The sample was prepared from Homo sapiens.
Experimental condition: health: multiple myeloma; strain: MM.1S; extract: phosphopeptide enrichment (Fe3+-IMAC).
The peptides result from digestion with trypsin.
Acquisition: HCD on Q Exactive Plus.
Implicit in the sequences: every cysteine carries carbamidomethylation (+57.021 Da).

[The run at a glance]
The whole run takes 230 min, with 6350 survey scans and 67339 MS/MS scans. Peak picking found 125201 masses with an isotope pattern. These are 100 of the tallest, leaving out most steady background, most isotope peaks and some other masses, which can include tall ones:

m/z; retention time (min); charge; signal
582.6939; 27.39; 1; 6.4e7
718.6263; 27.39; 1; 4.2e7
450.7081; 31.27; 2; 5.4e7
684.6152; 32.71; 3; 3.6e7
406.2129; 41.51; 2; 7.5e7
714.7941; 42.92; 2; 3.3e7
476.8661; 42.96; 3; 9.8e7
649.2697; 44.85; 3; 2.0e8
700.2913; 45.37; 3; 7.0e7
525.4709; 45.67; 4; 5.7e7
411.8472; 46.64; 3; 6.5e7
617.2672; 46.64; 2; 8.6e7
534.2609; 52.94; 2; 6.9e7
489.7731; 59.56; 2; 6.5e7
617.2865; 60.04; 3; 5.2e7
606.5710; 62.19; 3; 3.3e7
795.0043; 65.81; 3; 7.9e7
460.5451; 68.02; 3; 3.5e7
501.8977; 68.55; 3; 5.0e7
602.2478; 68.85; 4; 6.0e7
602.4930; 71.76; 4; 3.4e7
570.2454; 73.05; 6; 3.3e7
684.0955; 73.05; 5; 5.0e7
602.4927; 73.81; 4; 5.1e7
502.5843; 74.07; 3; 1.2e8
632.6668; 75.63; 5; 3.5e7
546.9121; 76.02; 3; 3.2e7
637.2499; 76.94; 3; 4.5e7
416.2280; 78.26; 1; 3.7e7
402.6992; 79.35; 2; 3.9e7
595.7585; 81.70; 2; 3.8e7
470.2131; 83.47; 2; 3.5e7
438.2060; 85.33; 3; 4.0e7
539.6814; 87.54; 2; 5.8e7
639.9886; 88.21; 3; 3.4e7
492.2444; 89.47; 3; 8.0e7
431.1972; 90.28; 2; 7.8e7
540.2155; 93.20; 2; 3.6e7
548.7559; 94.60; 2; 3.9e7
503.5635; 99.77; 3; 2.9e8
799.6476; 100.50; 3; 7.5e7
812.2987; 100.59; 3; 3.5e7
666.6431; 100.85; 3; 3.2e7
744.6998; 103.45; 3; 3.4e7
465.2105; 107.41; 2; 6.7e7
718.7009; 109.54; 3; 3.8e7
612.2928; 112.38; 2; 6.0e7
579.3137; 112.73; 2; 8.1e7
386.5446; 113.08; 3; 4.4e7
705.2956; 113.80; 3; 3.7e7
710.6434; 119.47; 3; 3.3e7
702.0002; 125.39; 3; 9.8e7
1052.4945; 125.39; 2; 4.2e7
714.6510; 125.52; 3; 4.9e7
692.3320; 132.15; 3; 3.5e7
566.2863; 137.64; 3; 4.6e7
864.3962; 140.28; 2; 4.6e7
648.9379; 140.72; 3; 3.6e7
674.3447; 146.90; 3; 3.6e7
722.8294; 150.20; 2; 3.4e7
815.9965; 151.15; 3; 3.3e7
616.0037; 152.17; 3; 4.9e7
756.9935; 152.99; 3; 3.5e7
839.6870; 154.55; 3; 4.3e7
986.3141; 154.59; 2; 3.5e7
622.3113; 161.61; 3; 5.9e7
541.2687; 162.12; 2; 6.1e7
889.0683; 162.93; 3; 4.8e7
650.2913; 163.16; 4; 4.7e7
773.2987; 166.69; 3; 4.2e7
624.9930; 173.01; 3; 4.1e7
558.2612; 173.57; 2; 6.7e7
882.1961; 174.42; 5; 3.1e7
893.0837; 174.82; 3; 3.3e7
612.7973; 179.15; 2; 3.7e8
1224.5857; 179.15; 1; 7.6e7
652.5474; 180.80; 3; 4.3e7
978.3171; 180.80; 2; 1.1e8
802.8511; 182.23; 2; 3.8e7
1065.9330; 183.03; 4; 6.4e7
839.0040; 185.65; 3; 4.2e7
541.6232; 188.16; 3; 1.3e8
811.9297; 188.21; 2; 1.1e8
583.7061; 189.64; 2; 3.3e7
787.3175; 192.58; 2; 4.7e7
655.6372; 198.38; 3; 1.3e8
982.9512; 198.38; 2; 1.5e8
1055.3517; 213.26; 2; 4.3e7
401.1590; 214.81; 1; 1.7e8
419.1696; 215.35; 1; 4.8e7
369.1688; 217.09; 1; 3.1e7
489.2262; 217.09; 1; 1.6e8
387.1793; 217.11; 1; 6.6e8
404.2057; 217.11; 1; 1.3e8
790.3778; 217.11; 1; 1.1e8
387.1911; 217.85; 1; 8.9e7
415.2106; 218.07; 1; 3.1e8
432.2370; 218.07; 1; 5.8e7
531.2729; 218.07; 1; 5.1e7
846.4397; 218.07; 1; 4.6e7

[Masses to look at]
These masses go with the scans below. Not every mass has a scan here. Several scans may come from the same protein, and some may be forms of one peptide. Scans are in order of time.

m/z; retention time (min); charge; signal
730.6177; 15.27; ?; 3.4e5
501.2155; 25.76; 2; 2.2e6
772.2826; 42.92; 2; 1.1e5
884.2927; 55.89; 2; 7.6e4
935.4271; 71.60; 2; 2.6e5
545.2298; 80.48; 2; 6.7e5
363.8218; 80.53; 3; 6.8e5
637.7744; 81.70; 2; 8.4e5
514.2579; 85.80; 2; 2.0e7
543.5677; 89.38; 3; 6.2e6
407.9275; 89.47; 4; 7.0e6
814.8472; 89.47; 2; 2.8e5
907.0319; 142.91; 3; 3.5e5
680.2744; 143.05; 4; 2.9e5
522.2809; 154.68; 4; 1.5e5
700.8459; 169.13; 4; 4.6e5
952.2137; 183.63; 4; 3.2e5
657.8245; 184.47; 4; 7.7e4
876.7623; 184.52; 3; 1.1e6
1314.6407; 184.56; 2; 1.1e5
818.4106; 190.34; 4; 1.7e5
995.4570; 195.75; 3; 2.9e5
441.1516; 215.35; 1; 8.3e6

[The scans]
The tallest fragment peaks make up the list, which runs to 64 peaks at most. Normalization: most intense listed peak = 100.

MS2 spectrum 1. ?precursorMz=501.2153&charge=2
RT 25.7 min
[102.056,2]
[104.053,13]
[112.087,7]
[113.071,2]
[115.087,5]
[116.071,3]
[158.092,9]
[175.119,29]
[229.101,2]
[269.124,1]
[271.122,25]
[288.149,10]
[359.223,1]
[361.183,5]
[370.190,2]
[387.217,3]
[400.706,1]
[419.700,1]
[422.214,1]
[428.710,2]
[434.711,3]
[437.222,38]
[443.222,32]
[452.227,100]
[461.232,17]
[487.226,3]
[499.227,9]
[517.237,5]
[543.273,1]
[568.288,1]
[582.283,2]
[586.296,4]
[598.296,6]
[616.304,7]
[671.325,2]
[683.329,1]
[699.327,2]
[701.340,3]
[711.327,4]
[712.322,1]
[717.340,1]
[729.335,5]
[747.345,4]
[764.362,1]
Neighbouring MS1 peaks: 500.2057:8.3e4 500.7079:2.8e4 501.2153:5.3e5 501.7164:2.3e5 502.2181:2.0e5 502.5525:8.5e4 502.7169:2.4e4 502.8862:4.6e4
Match: MRVSS[Phospho]GER (prob. 65%); MRVS[Phospho]SGER (prob. 30%)
From: Peptidyl-prolyl cis-trans isomerase G (PPIG, Q13427)
Fragment annotation, taking the likeliest candidate:
- 452.227: parent-H3PO4++
- 175.119: y1
- 271.122: b2-NH3
- 104.053: immonium M
- 288.149: b2
- 158.092: y1-NH3
- 616.304: y6-H3PO4
- 112.087: immonium R-NH3
- 729.335: b7-H3PO4
- 517.237: y5-H3PO4
- 361.183: y3
- 387.217: b3
- 370.190: b3-NH3
- 102.056: immonium E
- 543.273: b5-H3PO4
- 359.223: a3

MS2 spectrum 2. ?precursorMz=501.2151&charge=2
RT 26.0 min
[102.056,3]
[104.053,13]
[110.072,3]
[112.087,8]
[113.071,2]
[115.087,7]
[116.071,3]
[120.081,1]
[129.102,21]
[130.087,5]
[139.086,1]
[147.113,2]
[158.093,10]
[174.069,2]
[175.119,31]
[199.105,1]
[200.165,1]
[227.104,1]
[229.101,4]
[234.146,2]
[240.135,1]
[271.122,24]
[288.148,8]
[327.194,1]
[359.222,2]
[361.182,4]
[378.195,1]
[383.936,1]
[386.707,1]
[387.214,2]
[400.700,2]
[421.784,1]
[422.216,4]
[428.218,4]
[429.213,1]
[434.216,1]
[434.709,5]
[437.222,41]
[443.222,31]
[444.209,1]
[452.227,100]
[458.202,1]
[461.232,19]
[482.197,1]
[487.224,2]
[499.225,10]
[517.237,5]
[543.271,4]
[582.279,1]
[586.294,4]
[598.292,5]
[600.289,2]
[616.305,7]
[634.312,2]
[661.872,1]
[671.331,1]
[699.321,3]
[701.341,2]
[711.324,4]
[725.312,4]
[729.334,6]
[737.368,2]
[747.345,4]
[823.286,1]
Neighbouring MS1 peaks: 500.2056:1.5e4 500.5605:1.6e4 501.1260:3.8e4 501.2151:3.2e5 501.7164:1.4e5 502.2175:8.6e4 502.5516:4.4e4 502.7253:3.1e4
Match: MRVSS[Phospho]GER (prob. 70%); MRVS[Phospho]SGER (prob. 30%)
From: Peptidyl-prolyl cis-trans isomerase G (PPIG, Q13427)
Fragment annotation, taking the likeliest candidate:
- 452.227: parent-H3PO4++
- 175.119: y1
- 271.122: b2-NH3
- 104.053: immonium M
- 158.093: y1-NH3
- 288.148: b2
- 112.087: immonium R-NH3
- 616.305: y6-H3PO4
- 729.334: b7-H3PO4
- 517.237: y5-H3PO4
- 361.182: y3
- 543.271: b5-H3PO4
- 102.056: immonium E
- 600.289: b6-H3PO4
- 387.214: b3
- 359.222: a3
- 386.707: y7-H3PO4++

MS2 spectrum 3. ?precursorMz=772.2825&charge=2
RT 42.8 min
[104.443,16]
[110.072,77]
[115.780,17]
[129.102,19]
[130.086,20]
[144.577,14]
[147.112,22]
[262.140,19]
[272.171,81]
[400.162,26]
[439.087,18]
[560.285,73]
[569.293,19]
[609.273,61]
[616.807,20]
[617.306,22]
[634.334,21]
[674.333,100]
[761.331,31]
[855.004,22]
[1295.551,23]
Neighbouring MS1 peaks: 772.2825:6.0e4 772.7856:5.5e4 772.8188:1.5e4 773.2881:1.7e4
Match: FDHESS[Phospho]PGTDEDK (prob. 55%); FDHES[Phospho]SPGTDEDK (prob. 35%)
From: Peptidyl-prolyl cis-trans isomerase G (PPIG, Q13427)
Fragment annotation, taking the likeliest candidate:
- 110.072: immonium H
- 761.331: y7
- 400.162: b3
- 147.112: y1
- 130.086: y1-NH3
- 262.140: y2
- 129.102: y1-H2O

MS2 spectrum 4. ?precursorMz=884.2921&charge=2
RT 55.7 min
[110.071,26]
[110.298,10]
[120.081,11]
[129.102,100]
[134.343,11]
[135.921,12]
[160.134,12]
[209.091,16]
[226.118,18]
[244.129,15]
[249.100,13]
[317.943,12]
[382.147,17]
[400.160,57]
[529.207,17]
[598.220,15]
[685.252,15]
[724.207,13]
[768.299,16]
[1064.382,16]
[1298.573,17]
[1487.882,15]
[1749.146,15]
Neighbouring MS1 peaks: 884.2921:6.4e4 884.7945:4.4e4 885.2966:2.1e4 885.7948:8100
Match: FDHESS[Phospho]PGTDEDKS[Phospho]G (prob. 25%); FDHESS[Phospho]PGT[Phospho]DEDKSG (prob. 15%); FDHES[Phospho]SPGTDEDKS[Phospho]G (prob. 10%); FDHES[Phospho]SPGT[Phospho]DEDKSG (prob. 5%)
From: Peptidyl-prolyl cis-trans isomerase G (PPIG, Q13427), if the peptide is right
Fragment annotation, taking the likeliest candidate:
- 400.160: b3
- 110.071: immonium H
- 529.207: b4
- 382.147: b3-H2O
- 685.252: b6-H3PO4
- 598.220: b5-H2O
- 120.081: immonium F

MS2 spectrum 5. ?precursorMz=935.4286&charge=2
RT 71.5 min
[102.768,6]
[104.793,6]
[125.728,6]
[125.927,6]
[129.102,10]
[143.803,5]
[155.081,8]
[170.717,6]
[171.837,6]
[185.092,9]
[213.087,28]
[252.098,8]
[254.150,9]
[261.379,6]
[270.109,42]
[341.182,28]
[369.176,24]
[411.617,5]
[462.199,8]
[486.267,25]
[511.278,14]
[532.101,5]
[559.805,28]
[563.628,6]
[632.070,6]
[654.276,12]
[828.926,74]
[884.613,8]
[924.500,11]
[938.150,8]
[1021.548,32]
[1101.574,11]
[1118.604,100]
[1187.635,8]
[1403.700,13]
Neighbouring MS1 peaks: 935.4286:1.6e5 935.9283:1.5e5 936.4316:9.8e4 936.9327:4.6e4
Match: DPGVSES[Phospho]PPPGRQPNQK (prob. 98%)
From: Pro-interleukin-16 (IL16, Q14005)
Fragment annotation:
- 1118.604: y10
- 828.926: y16-H3PO4++
- 270.109: b3
- 1021.548: y9
- 213.087: b2
- 341.182: a4
- 559.805: y10++
- 486.267: y4
- 369.176: b4
- 511.278: y9++
- 1403.700: y13-H3PO4
- 654.276: b7-H3PO4
- 1101.574: y10-NH3
- 924.500: y8
- 129.102: y1-H2O
- 254.150: internal-PGV
- 185.092: a2
- 252.098: b3-H2O
- 1187.635: y11-H3PO4
- 155.081: internal-PG

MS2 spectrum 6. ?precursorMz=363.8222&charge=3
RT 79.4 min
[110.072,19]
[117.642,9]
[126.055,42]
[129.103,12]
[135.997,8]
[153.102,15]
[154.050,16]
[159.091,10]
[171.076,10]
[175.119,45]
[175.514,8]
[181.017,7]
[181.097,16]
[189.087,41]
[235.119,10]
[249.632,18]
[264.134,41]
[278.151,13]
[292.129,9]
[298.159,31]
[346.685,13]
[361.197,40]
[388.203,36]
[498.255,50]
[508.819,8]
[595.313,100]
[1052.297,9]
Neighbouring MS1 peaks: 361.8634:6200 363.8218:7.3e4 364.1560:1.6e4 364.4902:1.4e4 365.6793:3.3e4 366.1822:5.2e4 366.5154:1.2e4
Match: SET[Phospho]PPHWR (prob. 98%)
From: Peptidyl-prolyl cis-trans isomerase G (PPIG, Q13427)
Fragment annotation:
- 595.313: y4
- 498.255: y3
- 175.119: y1
- 189.087: a2
- 361.197: y2
- 388.203: y6-H3PO4++
- 298.159: y4++
- 110.072: immonium H
- 249.632: y3++
- 346.685: y5++
- 235.119: internal-PH
- 159.091: immonium W

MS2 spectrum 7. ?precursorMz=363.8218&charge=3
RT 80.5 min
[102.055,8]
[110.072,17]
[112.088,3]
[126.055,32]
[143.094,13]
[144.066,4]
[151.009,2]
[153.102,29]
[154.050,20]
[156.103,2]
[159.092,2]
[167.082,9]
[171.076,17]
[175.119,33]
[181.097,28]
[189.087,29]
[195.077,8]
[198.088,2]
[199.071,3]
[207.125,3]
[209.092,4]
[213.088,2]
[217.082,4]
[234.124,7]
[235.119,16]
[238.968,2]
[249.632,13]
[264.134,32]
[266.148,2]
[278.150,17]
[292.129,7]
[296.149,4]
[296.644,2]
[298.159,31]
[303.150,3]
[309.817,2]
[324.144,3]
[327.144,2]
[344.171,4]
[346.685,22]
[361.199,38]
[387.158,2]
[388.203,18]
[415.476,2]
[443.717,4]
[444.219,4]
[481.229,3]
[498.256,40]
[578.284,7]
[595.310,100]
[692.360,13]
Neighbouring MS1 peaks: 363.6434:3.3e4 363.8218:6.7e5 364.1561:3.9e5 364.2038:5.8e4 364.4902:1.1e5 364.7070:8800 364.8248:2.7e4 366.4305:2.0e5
Same precursor as scan 6. Shared peaks include that scan's y1, y2, y3, y3++, y4, y4++ and y5++.
Match: SET[Phospho]PPHWR (prob. 98%)
From: Peptidyl-prolyl cis-trans isomerase G (PPIG, Q13427)
Fragment annotation:
- 595.310: y4
- 498.256: y3
- 361.199: y2
- 175.119: y1
- 298.159: y4++
- 189.087: a2
- 346.685: y5++
- 388.203: y6-H3PO4++
- 110.072: immonium H
- 235.119: internal-PH
- 249.632: y3++
- 692.360: y5
- 102.055: immonium E
- 578.284: y4-NH3
- 296.149: internal-HW-CO
- 344.171: y2-NH3
- 217.082: b2
- 207.125: internal-PH-CO
- 199.071: b2-H2O
- 324.144: internal-HW
- 481.229: y3-NH3
- 112.088: immonium R-NH3
- 159.092: immonium W

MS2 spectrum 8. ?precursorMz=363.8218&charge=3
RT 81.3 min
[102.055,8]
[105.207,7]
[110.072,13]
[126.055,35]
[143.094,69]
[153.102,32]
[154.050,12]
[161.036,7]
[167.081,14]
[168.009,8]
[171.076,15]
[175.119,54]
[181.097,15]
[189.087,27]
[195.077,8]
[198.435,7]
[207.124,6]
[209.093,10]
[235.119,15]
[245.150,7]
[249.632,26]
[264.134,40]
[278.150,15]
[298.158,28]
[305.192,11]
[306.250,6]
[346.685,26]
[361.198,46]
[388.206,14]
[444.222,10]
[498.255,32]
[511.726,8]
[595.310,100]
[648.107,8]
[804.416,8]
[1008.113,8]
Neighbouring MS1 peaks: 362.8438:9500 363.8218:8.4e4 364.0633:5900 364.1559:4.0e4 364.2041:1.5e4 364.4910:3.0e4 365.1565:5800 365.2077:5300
The same precursor as scan 7. Shared peaks include that scan's y1, y2, y3, y3++, y4, y4++ and y5++.
Match: SET[Phospho]PPHWR (prob. 95%)
From: Peptidyl-prolyl cis-trans isomerase G (PPIG, Q13427)
Fragment annotation:
- 595.310: y4
- 175.119: y1
- 361.198: y2
- 498.255: y3
- 298.158: y4++
- 189.087: a2
- 249.632: y3++
- 346.685: y5++
- 235.119: internal-PH
- 388.206: y6-H3PO4++
- 110.072: immonium H
- 102.055: immonium E
- 207.124: internal-PH-CO

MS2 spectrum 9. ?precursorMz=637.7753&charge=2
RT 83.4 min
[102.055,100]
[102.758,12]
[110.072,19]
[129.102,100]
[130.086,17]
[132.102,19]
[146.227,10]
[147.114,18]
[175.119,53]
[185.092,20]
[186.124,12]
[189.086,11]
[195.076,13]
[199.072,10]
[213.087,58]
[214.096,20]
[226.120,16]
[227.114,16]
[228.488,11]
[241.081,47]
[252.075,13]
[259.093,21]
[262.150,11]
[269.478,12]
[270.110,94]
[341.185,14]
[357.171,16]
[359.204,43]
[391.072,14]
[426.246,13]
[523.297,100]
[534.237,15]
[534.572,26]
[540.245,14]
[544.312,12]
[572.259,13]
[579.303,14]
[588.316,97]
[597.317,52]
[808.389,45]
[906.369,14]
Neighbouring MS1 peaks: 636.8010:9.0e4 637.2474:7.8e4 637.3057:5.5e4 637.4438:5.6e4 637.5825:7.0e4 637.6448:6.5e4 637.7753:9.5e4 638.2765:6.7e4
Against scan 5, the neutral mass is about 595.31 Da lighter. Shared peaks include that scan's b2 and b3. Moved by the same mass: scan 5's y9 to 426.246 (y4 here), y10 to 523.297 (y5 here).
Match: DPGVSES[Phospho]PPPGR (prob. 55%); DPGVS[Phospho]ESPPPGR (prob. 45%)
From: Pro-interleukin-16 (IL16, Q14005)
Fragment annotation, taking the likeliest candidate:
- 102.055: immonium E
- 523.297: y5
- 270.110: b3
- 213.087: b2
- 175.119: y1
- 808.389: y8-H3PO4
- 185.092: a2
- 341.185: internal-PGVS
- 906.369: y8
- 195.076: b2-H2O
- 426.246: y4

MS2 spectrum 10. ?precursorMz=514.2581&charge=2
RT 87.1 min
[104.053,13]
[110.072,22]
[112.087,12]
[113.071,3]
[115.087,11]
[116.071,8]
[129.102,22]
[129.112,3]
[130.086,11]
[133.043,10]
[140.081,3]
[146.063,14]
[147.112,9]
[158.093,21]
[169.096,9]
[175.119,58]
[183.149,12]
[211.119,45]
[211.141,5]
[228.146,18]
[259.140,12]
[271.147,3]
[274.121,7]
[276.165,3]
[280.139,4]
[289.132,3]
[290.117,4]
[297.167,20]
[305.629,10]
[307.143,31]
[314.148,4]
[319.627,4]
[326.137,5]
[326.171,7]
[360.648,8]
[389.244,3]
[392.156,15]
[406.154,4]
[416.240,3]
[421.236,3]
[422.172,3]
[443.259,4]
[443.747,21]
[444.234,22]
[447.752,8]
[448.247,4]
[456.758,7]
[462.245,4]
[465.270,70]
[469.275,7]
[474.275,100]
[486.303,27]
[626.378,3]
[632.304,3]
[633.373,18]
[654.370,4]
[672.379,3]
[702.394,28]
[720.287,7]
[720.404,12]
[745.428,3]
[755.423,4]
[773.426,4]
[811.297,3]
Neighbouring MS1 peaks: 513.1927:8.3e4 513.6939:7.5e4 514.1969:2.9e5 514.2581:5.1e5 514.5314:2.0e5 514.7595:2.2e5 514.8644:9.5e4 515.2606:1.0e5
Match: ARS[Phospho]FPLTR (prob. 99%)
From: Pro-interleukin-16 (IL16, Q14005)
Fragment annotation:
- 465.270: parent-H3PO4++
- 175.119: y1
- 211.119: b2-NH3
- 702.394: y6-H3PO4
- 486.303: y4
- 444.234: b4-H3PO4
- 158.093: y1-NH3
- 297.167: b3-H3PO4
- 633.373: y5
- 228.146: b2
- 112.087: immonium R-NH3
- 259.140: y2-NH3
- 469.275: y4-NH3
- 755.423: b7-H3PO4
- 654.370: b6-H3PO4
- 271.147: b5-H3PO4++
- 276.165: y2
- 389.244: y3
- 129.112: immonium R

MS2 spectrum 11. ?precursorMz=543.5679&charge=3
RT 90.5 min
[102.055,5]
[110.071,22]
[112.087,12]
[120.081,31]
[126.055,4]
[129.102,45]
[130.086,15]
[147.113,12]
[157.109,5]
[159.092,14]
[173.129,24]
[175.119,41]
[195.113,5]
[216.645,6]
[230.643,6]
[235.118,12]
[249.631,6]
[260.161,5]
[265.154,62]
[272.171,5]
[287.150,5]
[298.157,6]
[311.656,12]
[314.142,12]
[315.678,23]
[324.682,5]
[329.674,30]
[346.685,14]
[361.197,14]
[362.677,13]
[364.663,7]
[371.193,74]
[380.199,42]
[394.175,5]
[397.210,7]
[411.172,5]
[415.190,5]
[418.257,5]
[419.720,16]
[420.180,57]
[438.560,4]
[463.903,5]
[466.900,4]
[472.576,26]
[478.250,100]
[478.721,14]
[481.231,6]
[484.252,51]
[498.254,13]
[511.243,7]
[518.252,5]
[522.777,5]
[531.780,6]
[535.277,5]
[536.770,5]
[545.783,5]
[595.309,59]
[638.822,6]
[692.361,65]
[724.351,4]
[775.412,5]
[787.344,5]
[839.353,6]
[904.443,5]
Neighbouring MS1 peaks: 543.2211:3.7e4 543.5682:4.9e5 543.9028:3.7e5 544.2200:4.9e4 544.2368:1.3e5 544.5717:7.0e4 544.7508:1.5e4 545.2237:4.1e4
Compared with scan 6, the neutral mass is about 539.24 Da heavier. Recurring here: scan 6's y1, y2, y3, y3++, y4, y4++ and y5++.
Match: FRRS[Phospho]ET[Phospho]PPHWR (prob. 99%)
From: Peptidyl-prolyl cis-trans isomerase G (PPIG, Q13427)
Fragment annotation:
- 692.361: y5
- 265.154: b4-H3PO4++
- 595.309: y4
- 420.180: b6-H3PO4++
- 175.119: y1
- 120.081: immonium F
- 329.674: b5-H3PO4++
- 110.071: immonium H
- 346.685: y5++
- 159.092: immonium W
- 361.197: y2
- 498.254: y3
- 235.118: internal-PH
- 314.142: b4++
- 112.087: immonium R-NH3
- 230.643: b3++
- 298.157: y4++
- 249.631: y3++
- 839.353: b6-H3PO4
- 481.231: y3-NH3
- 157.109: y1-H2O
- 287.150: b2-NH3
- 775.412: y6-H3PO4
- 102.055: immonium E
- 518.252: internal-PPHW
- 904.443: y7-H3PO4
- 195.113: internal-PP

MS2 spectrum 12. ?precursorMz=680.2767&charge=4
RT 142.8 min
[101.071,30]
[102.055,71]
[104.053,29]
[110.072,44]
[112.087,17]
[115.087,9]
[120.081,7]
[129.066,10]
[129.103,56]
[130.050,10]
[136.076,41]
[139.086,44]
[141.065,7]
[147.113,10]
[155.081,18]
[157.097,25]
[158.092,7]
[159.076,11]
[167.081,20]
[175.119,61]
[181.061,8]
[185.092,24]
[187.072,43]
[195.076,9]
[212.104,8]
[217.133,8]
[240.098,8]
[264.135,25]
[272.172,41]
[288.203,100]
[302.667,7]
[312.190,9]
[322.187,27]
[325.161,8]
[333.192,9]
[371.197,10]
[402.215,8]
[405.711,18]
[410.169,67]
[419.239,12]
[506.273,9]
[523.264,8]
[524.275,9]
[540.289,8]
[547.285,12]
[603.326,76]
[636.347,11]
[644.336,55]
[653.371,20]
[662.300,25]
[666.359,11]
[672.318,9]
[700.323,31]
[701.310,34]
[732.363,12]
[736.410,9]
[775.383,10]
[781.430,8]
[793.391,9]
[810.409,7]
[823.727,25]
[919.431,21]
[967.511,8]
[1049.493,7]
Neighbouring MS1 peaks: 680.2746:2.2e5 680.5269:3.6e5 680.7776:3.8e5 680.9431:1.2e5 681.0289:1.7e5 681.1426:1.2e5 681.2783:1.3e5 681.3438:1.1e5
Match: S[Phospho]RHSSYPAGTEDDEGMGEEPSPFR (prob. 50%); SRHSS[Phospho]YPAGTEDDEGMGEEPSPFR (prob. 15%); SRHS[Phospho]SYPAGTEDDEGMGEEPSPFR (prob. 15%)
From: Bcl2-associated agonist of cell death (BAD, Q92934)
Fragment annotation, taking the likeliest candidate:
- 603.326: y5
- 102.055: immonium E
- 175.119: y1
- 110.072: immonium H
- 136.076: immonium Y
- 700.323: b6-H3PO4
- 104.053: immonium M
- 322.187: y2
- 112.087: immonium R-NH3
- 419.239: y3
- 732.363: y6
- 506.273: y4
- 402.215: y3-NH3
- 158.092: y1-NH3
- 1049.493: y9
- 120.081: immonium F

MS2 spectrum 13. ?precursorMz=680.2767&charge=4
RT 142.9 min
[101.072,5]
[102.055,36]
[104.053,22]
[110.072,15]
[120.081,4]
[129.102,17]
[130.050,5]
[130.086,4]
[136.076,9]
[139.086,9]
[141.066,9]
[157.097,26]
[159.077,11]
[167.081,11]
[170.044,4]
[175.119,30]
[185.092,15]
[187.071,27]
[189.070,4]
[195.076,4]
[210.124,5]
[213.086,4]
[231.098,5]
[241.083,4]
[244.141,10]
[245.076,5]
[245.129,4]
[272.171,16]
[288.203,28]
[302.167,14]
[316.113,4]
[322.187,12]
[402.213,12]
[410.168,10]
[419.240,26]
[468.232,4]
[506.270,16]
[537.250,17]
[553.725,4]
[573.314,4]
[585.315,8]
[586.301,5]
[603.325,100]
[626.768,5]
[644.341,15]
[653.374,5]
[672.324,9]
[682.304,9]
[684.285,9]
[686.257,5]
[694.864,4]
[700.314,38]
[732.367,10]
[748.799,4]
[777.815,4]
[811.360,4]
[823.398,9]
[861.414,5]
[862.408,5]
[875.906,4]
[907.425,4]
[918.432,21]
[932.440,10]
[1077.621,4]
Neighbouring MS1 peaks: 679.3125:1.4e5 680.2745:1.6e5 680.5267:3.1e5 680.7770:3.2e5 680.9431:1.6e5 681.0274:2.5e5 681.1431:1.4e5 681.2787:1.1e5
Match: SRHSS[Phospho]YPAGTEDDEGMGEEPSPFR (prob. 70%); SRHSSYPAGT[Phospho]EDDEGMGEEPSPFR (prob. 20%)
From: Bcl2-associated agonist of cell death (BAD, Q92934)
Fragment annotation, taking the likeliest candidate:
- 603.325: y5
- 700.314: b6-H3PO4
- 102.055: immonium E
- 175.119: y1
- 187.071: internal-EG
- 419.240: y3
- 157.097: internal-PS-CO
- 104.053: immonium M
- 918.432: y8
- 537.250: b5-H3PO4
- 506.270: y4
- 110.072: immonium H
- 185.092: internal-PS
- 302.167: y5++
- 402.213: y3-NH3
- 322.187: y2
- 159.077: internal-GT
- 167.081: internal-PS-H2O
- 244.141: b2
- 732.367: y6
- 141.066: internal-GT-H2O
- 136.076: immonium Y
- 585.315: y5-H2O
- 586.301: y5-NH3
- 245.076: internal-ED
- 231.098: internal-TE
- 861.414: y7
- 210.124: y3++
- 245.129: y4-NH3++
- 120.081: immonium F
- 468.232: b4
- 213.086: internal-TE-H2O
- 553.725: b10-H2O++
- 316.113: internal-GEE
- 189.070: internal-GM

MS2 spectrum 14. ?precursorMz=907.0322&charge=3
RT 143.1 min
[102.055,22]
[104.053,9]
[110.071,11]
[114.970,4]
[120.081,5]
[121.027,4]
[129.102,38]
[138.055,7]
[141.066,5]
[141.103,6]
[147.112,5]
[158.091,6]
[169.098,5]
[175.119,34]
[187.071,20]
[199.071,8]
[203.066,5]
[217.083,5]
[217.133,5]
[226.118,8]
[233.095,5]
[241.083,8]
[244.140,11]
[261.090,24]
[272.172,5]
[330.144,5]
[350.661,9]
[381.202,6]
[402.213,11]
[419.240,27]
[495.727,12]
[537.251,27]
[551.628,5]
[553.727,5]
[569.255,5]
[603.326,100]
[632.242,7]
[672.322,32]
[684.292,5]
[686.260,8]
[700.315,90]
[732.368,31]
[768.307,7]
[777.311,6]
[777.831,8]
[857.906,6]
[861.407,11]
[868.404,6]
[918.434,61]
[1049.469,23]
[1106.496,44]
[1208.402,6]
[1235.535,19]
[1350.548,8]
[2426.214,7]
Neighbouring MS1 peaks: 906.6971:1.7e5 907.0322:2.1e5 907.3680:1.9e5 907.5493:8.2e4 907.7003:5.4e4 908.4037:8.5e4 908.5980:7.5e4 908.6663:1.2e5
Match: SRHSS[Phospho]YPAGTEDDEGMGEEPSPFR isolated at M+1 (prob. 55%); SRHS[Phospho]SYPAGTEDDEGMGEEPSPFR isolated at M+1 (prob. 40%)
From: Bcl2-associated agonist of cell death (BAD, Q92934)
Fragment annotation, taking the likeliest candidate:
- 603.326: y5
- 700.315: b6-H3PO4
- 918.434: y8
- 1106.496: y10
- 175.119: y1
- 732.368: y6
- 537.251: b5-H3PO4
- 419.240: y3
- 1049.469: y9
- 102.055: immonium E
- 187.071: internal-EG
- 1235.535: y11
- 402.213: y3-NH3
- 861.407: y7
- 110.071: immonium H
- 244.140: b2
- 104.053: immonium M
- 350.661: b6-H3PO4++
- 226.118: internal-PAG
- 1350.548: y12
- 381.202: b3
- 868.404: b8-H3PO4
- 158.091: y1-NH3
- 141.103: internal-PA-CO
- 553.727: b10-H2O++
- 169.098: internal-PA
- 120.081: immonium F

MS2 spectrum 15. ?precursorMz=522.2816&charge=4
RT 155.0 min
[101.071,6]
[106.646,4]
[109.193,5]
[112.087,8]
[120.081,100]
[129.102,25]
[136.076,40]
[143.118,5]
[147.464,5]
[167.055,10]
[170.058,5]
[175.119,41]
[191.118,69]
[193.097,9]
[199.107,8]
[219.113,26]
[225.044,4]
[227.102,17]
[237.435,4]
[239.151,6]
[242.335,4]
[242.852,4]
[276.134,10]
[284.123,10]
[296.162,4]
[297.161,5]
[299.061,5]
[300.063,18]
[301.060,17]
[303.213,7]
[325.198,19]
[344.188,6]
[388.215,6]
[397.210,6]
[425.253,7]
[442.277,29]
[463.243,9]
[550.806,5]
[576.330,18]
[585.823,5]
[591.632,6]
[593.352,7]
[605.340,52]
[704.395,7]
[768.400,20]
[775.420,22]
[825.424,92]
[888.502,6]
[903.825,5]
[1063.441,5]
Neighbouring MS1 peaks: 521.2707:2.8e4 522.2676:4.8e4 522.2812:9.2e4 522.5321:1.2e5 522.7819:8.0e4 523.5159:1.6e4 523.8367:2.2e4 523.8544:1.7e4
Match: VRS[Phospho]PGPKPEGLLAQLCKR (prob. 90%)
From: Centrosome-associated protein 350 (CEP350, Q5VT06)
Fragment annotation:
- 120.081: b2-NH3++
- 175.119: y1
- 775.420: y6
- 325.198: b3-H3PO4
- 576.330: y4
- 284.123: internal-PEG
- 463.243: y3
- 112.087: immonium R-NH3
- 704.395: y5
- 303.213: y2
- 397.210: internal-PEGL
- 344.188: y5-NH3++
- 888.502: y7
- 101.071: immonium Q
- 388.215: y6++
- 239.151: b2-NH3
- 585.823: y10-NH3++
- 550.806: b11-H3PO4++

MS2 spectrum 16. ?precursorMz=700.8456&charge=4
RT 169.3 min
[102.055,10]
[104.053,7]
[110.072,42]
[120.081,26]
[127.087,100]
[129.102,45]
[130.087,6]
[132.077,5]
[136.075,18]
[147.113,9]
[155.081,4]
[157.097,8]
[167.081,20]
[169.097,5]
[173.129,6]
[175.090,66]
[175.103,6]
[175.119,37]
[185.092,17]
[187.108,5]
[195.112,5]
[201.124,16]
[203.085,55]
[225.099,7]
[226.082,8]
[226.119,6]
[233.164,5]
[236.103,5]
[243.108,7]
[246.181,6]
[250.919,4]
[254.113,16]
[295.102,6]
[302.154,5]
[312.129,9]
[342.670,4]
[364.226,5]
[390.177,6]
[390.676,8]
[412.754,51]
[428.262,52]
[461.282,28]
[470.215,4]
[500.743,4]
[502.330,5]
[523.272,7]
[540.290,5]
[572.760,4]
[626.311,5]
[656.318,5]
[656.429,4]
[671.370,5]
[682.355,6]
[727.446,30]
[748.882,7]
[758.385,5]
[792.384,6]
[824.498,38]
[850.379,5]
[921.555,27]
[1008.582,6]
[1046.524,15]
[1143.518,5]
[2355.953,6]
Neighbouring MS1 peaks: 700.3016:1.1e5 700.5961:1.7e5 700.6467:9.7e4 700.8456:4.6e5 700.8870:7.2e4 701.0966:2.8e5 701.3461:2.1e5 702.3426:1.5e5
Match: NQS[Phospho]PTEAEKPASSSLPSSPPPQLLTR isolated at M+1 (prob. 55%); NQSPTEAEKPASSS[Phospho]LPSSPPPQLLTR isolated at M+1 (prob. 10%); NQSPTEAEKPASSSLPS[Phospho]SPPPQLLTR isolated at M+1 (prob. 5%); NQSPTEAEKPASS[Phospho]SLPSSPPPQLLTR isolated at M+1 (prob. 5%)
From: Nuclear pore complex protein Nup88 (NUP88, Q99567), if the peptide is right
Fragment annotation, taking the likeliest candidate:
- 412.754: y7++
- 824.498: y7
- 175.119: y1
- 727.446: y6
- 461.282: y8++
- 921.555: y8
- 102.055: immonium E
- 312.129: b3-H3PO4
- 226.082: b2-NH3
- 243.108: b2
- 225.099: b2-H2O
- 1008.582: y9
- 364.226: y6++
- 502.330: y4

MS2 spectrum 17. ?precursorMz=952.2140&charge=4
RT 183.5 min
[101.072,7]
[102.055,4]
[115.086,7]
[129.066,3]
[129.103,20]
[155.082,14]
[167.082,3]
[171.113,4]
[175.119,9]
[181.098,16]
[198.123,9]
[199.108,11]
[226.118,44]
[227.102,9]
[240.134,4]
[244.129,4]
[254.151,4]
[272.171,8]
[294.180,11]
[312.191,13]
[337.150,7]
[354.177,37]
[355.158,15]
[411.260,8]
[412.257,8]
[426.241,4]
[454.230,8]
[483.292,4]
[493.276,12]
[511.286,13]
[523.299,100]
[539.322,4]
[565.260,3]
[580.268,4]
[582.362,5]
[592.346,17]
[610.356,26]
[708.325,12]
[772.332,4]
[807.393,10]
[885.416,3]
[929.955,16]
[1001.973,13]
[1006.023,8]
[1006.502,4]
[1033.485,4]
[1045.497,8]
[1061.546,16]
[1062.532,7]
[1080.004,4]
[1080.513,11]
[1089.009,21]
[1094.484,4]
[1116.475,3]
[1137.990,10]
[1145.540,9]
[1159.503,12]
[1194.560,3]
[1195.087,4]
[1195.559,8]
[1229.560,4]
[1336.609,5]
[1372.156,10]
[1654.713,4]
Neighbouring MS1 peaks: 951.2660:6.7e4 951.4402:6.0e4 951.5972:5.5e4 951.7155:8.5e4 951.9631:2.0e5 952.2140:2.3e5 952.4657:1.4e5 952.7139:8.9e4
Match: GAAPTLVPQQPEQVLSSGSPAASEARDPGVSES[Phospho]PPPGR isolated at M+2 (prob. 50%); GAAPTLVPQQPEQVLSSGSPAASEARDPGVS[Phospho]ESPPPGR isolated at M+2 (prob. 35%)
From: Pro-interleukin-16 (IL16, Q14005)
Fragment annotation, taking the likeliest candidate:
- 523.299: y5
- 226.118: internal-PQ
- 354.177: internal-PQQ
- 610.356: b7
- 1089.009: y23-H3PO4++
- 592.346: b7-H2O
- 1061.546: y11-H3PO4
- 181.098: internal-PT-H2O
- 929.955: y19-H3PO4++
- 355.158: internal-QPE
- 155.082: internal-PG
- 312.191: internal-PTL
- 1001.973: y21-H3PO4++
- 511.286: b6
- 1159.503: y11
- 493.276: b6-H2O
- 199.108: internal-PT
- 294.180: internal-PTL-H2O
- 1372.156: y28-H3PO4++
- 1137.990: y23++
- 227.102: internal-PE
- 1145.540: y24-H3PO4++
- 175.119: y1
- 198.123: internal-PQ-CO
- 411.260: internal-PTLV
- 454.230: y9-H3PO4++
- 1045.497: y22-H3PO4++
- 101.072: a2
- 337.150: internal-QPE-H2O
- 582.362: a7
- 483.292: a6
- 254.151: internal-PGV
- 171.113: internal-PT-CO
- 580.268: y11++
- 102.055: immonium E
- 1195.087: y25-H3PO4++
- 244.129: internal-GVS
- 240.134: internal-AAP
- 1094.484: y22++
- 426.241: y4
- 1194.560: y24++
- 129.066: b2

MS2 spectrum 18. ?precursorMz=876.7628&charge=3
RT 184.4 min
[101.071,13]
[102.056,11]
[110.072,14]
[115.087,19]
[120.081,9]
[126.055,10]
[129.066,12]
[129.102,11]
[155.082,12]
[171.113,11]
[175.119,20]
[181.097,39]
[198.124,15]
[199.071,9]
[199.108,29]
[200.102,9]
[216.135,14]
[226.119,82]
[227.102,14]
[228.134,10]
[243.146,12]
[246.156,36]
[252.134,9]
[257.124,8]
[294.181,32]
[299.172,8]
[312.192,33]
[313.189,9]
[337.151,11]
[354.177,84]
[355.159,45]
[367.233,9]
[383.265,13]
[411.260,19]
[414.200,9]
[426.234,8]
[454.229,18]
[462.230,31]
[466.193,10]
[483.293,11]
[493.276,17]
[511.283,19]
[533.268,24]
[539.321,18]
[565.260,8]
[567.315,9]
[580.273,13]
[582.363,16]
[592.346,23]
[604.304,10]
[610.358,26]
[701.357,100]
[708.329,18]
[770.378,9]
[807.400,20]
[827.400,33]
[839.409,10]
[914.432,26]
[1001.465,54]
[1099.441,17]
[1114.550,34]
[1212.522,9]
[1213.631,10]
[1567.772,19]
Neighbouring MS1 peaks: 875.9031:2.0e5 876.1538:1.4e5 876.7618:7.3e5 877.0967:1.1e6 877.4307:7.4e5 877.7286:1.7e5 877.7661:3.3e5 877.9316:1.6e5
Match: GAAPTLVPQQPEQVLSSGS[Phospho]PAASEAR (prob. 99%)
From: Pro-interleukin-16 (IL16, Q14005)
Fragment annotation:
- 701.357: y7
- 354.177: internal-PQQ
- 226.119: internal-PQ
- 1001.465: y11-H3PO4
- 355.159: internal-QPE
- 181.097: internal-PT-H2O
- 246.156: y2
- 1114.550: y12-H3PO4
- 312.192: internal-PTL
- 827.400: y9-H3PO4
- 294.181: internal-PTL-H2O
- 462.230: y4
- 199.108: internal-PT
- 914.432: y10-H3PO4
- 610.358: b7
- 533.268: y5
- 592.346: b7-H2O
- 175.119: y1
- 1567.772: y16-H3PO4
- 411.260: internal-PTLV
- 511.283: b6
- 454.229: internal-PEQV
- 708.329: internal-PQQPEQ
- 493.276: b6-H2O
- 1099.441: y11
- 582.363: a7
- 198.124: internal-PQ-CO
- 227.102: internal-PE
- 580.273: internal-PQQPE
- 101.071: a2
- 129.066: b2
- 102.056: immonium E
- 483.293: a6
- 171.113: internal-PT-CO
- 337.151: internal-QPE-H2O
- 228.134: internal-QV
- 604.304: y6
- 567.315: internal-PEQVL
- 1212.522: y12
- 414.200: y9-H3PO4++
- 770.378: y8-H3PO4
- 200.102: b3
- 257.124: internal-QQ

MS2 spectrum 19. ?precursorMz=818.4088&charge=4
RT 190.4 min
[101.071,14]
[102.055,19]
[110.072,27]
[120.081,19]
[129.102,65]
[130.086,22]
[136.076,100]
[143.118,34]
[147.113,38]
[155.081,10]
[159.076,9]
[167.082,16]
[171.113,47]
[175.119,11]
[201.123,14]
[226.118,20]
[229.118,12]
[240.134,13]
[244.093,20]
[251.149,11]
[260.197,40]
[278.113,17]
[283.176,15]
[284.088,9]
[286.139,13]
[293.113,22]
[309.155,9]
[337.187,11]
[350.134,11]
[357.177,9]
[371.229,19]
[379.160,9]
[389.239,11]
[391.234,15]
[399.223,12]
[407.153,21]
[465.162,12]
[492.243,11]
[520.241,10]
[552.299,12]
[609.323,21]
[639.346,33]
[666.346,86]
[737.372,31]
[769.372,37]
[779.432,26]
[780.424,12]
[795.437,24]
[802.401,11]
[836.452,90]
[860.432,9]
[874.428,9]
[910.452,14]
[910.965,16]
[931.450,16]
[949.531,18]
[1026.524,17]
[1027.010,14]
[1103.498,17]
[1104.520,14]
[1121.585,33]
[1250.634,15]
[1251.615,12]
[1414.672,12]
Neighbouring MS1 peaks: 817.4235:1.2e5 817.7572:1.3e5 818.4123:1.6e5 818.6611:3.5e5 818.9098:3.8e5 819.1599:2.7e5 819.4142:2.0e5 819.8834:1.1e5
Match: LGLDQKAS[Phospho]PQTPGKENIYEGDLGLGGYELK (prob. 75%); LGLDQKASPQT[Phospho]PGKENIYEGDLGLGGYELK (prob. 10%)
From: Sodium/hydrogen exchanger 9 (SLC9A9, Q8IVB4)
Fragment annotation, taking the likeliest candidate:
- 136.076: immonium Y
- 836.452: y8
- 666.346: y6
- 129.102: y1-H2O
- 171.113: b2
- 260.197: y2
- 147.113: y1
- 143.118: a2
- 639.346: internal-PGKENI
- 1121.585: y11
- 779.432: y7
- 795.437: b8-H3PO4
- 130.086: y1-NH3
- 293.113: internal-YE
- 609.323: y5
- 407.153: internal-GGYE
- 226.118: internal-PQ
- 244.093: internal-DQ
- 102.055: immonium E
- 371.229: y3-H2O
- 949.531: y9
- 1026.524: y19++
- 278.113: internal-GGY
- 1250.634: y12
- 283.176: internal-PGK
- 201.123: internal-LD-CO
- 101.071: immonium Q
- 286.139: internal-GLD
- 399.223: b4
- 229.118: internal-LD
- 552.299: y4
- 465.162: internal-YEGD
- 350.134: internal-YEG
- 389.239: y3
- 520.241: internal-ENIY
- 155.081: internal-PG
- 357.177: internal-LDQ

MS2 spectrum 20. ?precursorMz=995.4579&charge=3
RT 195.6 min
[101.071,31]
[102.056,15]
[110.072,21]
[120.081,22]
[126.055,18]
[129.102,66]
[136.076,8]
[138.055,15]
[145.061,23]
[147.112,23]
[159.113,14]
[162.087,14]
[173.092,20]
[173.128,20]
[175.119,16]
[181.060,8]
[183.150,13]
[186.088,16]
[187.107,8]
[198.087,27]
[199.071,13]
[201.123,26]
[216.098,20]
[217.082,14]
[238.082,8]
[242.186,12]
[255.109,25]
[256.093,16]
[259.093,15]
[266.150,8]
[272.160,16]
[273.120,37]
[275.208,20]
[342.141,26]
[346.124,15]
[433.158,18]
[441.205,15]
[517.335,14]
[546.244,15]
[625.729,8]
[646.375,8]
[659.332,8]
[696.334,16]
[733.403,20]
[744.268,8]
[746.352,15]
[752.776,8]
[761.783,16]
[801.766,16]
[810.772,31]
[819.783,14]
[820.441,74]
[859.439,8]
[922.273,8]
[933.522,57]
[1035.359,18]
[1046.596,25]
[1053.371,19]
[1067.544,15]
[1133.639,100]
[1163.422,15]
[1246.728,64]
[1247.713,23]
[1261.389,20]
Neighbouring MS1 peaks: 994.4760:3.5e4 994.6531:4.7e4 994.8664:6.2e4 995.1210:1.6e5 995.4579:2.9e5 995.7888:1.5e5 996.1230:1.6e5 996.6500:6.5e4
Match: EDDDGDHS[Phospho]SLQSGQSVISLLSSEELKK isolated at M+1 (prob. 30%); EDDDGDHSS[Phospho]LQSGQSVISLLSSEELKK isolated at M+1 (prob. 25%); EDDDGDHSSLQS[Phospho]GQSVISLLSSEELKK isolated at M+1 (prob. 20%); EDDDGDHSSLQSGQS[Phospho]VISLLSSEELKK isolated at M+1 (prob. 15%)
From: Pro-interleukin-16 (IL16, Q14005)
Fragment annotation, taking the likeliest candidate:
- 1133.639: y10
- 820.441: y7
- 129.102: y1-H2O
- 1246.728: y11
- 933.522: y8
- 273.120: internal-QSG
- 810.772: b15-H2O++
- 101.071: immonium Q
- 198.087: internal-QS-H2O
- 201.123: internal-SL
- 1046.596: y9
- 255.109: internal-QSG-H2O
- 147.112: y1
- 145.061: internal-SG
- 110.072: immonium H
- 275.208: y2
- 1261.389: b11-H2O
- 216.098: internal-QS
- 733.403: y6
- 173.128: internal-SL-CO
- 1053.371: b10-H3PO4
- 433.158: internal-SSEE
- 186.088: internal-GQ
- 102.056: a1
- 259.093: internal-EE
- 346.124: internal-SEE
- 819.783: b15++
- 159.113: internal-SV-CO
- 217.082: a2
- 517.335: y4
- 242.186: internal-LK
- 187.107: internal-SV
- 646.375: y5

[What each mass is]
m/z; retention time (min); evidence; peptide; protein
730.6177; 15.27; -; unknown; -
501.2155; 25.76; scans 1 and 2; MRVSS[Phospho]GER (site uncertain); PPIG
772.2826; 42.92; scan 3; FDHESS[Phospho]PGTDEDK (site uncertain); PPIG
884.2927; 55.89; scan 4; FDHESS[Phospho]PGTDEDKS[Phospho]G (only a guess); PPIG, if the peptide is right
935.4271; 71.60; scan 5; DPGVSES[Phospho]PPPGRQPNQK; IL16
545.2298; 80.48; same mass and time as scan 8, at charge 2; SET[Phospho]PPHWR; PPIG
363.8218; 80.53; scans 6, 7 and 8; SET[Phospho]PPHWR; PPIG
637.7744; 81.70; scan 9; DPGVSES[Phospho]PPPGR (site uncertain); IL16
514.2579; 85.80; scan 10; ARS[Phospho]FPLTR; IL16
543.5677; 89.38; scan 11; FRRS[Phospho]ET[Phospho]PPHWR; PPIG
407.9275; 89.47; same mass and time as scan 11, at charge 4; FRRS[Phospho]ET[Phospho]PPHWR; PPIG
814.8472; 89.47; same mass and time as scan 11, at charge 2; FRRS[Phospho]ET[Phospho]PPHWR; PPIG
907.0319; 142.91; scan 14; SRHSS[Phospho]YPAGTEDDEGMGEEPSPFR isolated at M+1 (site uncertain); BAD
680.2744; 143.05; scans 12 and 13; SRHSS[Phospho]YPAGTEDDEGMGEEPSPFR (site uncertain); BAD
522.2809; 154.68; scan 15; VRS[Phospho]PGPKPEGLLAQLCKR; CEP350
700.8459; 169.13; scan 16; NQS[Phospho]PTEAEKPASSSLPSSPPPQLLTR isolated at M+1 (uncertain); NUP88, if the peptide is right
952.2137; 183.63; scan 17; GAAPTLVPQQPEQVLSSGSPAASEARDPGVSES[Phospho]PPPGR isolated at M+2 (site uncertain); IL16
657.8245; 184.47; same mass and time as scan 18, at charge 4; GAAPTLVPQQPEQVLSSGS[Phospho]PAASEAR; IL16
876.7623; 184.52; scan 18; GAAPTLVPQQPEQVLSSGS[Phospho]PAASEAR; IL16
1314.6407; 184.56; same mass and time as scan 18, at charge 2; GAAPTLVPQQPEQVLSSGS[Phospho]PAASEAR; IL16
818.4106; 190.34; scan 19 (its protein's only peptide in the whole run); LGLDQKAS[Phospho]PQTPGKENIYEGDLGLGGYELK (site uncertain); SLC9A9 (rests on one peptide)
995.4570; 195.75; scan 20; EDDDGDHS[Phospho]SLQSGQSVISLLSSEELKK isolated at M+1 (site uncertain); IL16
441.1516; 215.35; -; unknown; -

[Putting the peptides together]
- Scans 1, 2, 3, 6, 7, 8 and 11: 4 peptides of Peptidyl-prolyl cis-trans isomerase G (PPIG, Q13427). These scans cover residues 353-363, 372-379 and 740-752 of its 754 residues. Scan 4 may belong here too.
- Scans 5, 9, 10, 17, 18 and 20: 6 peptides of Pro-interleukin-16 (IL16, Q14005). These scans cover residues 890-932, 964-971 and 1066-1092 of its 1332 residues.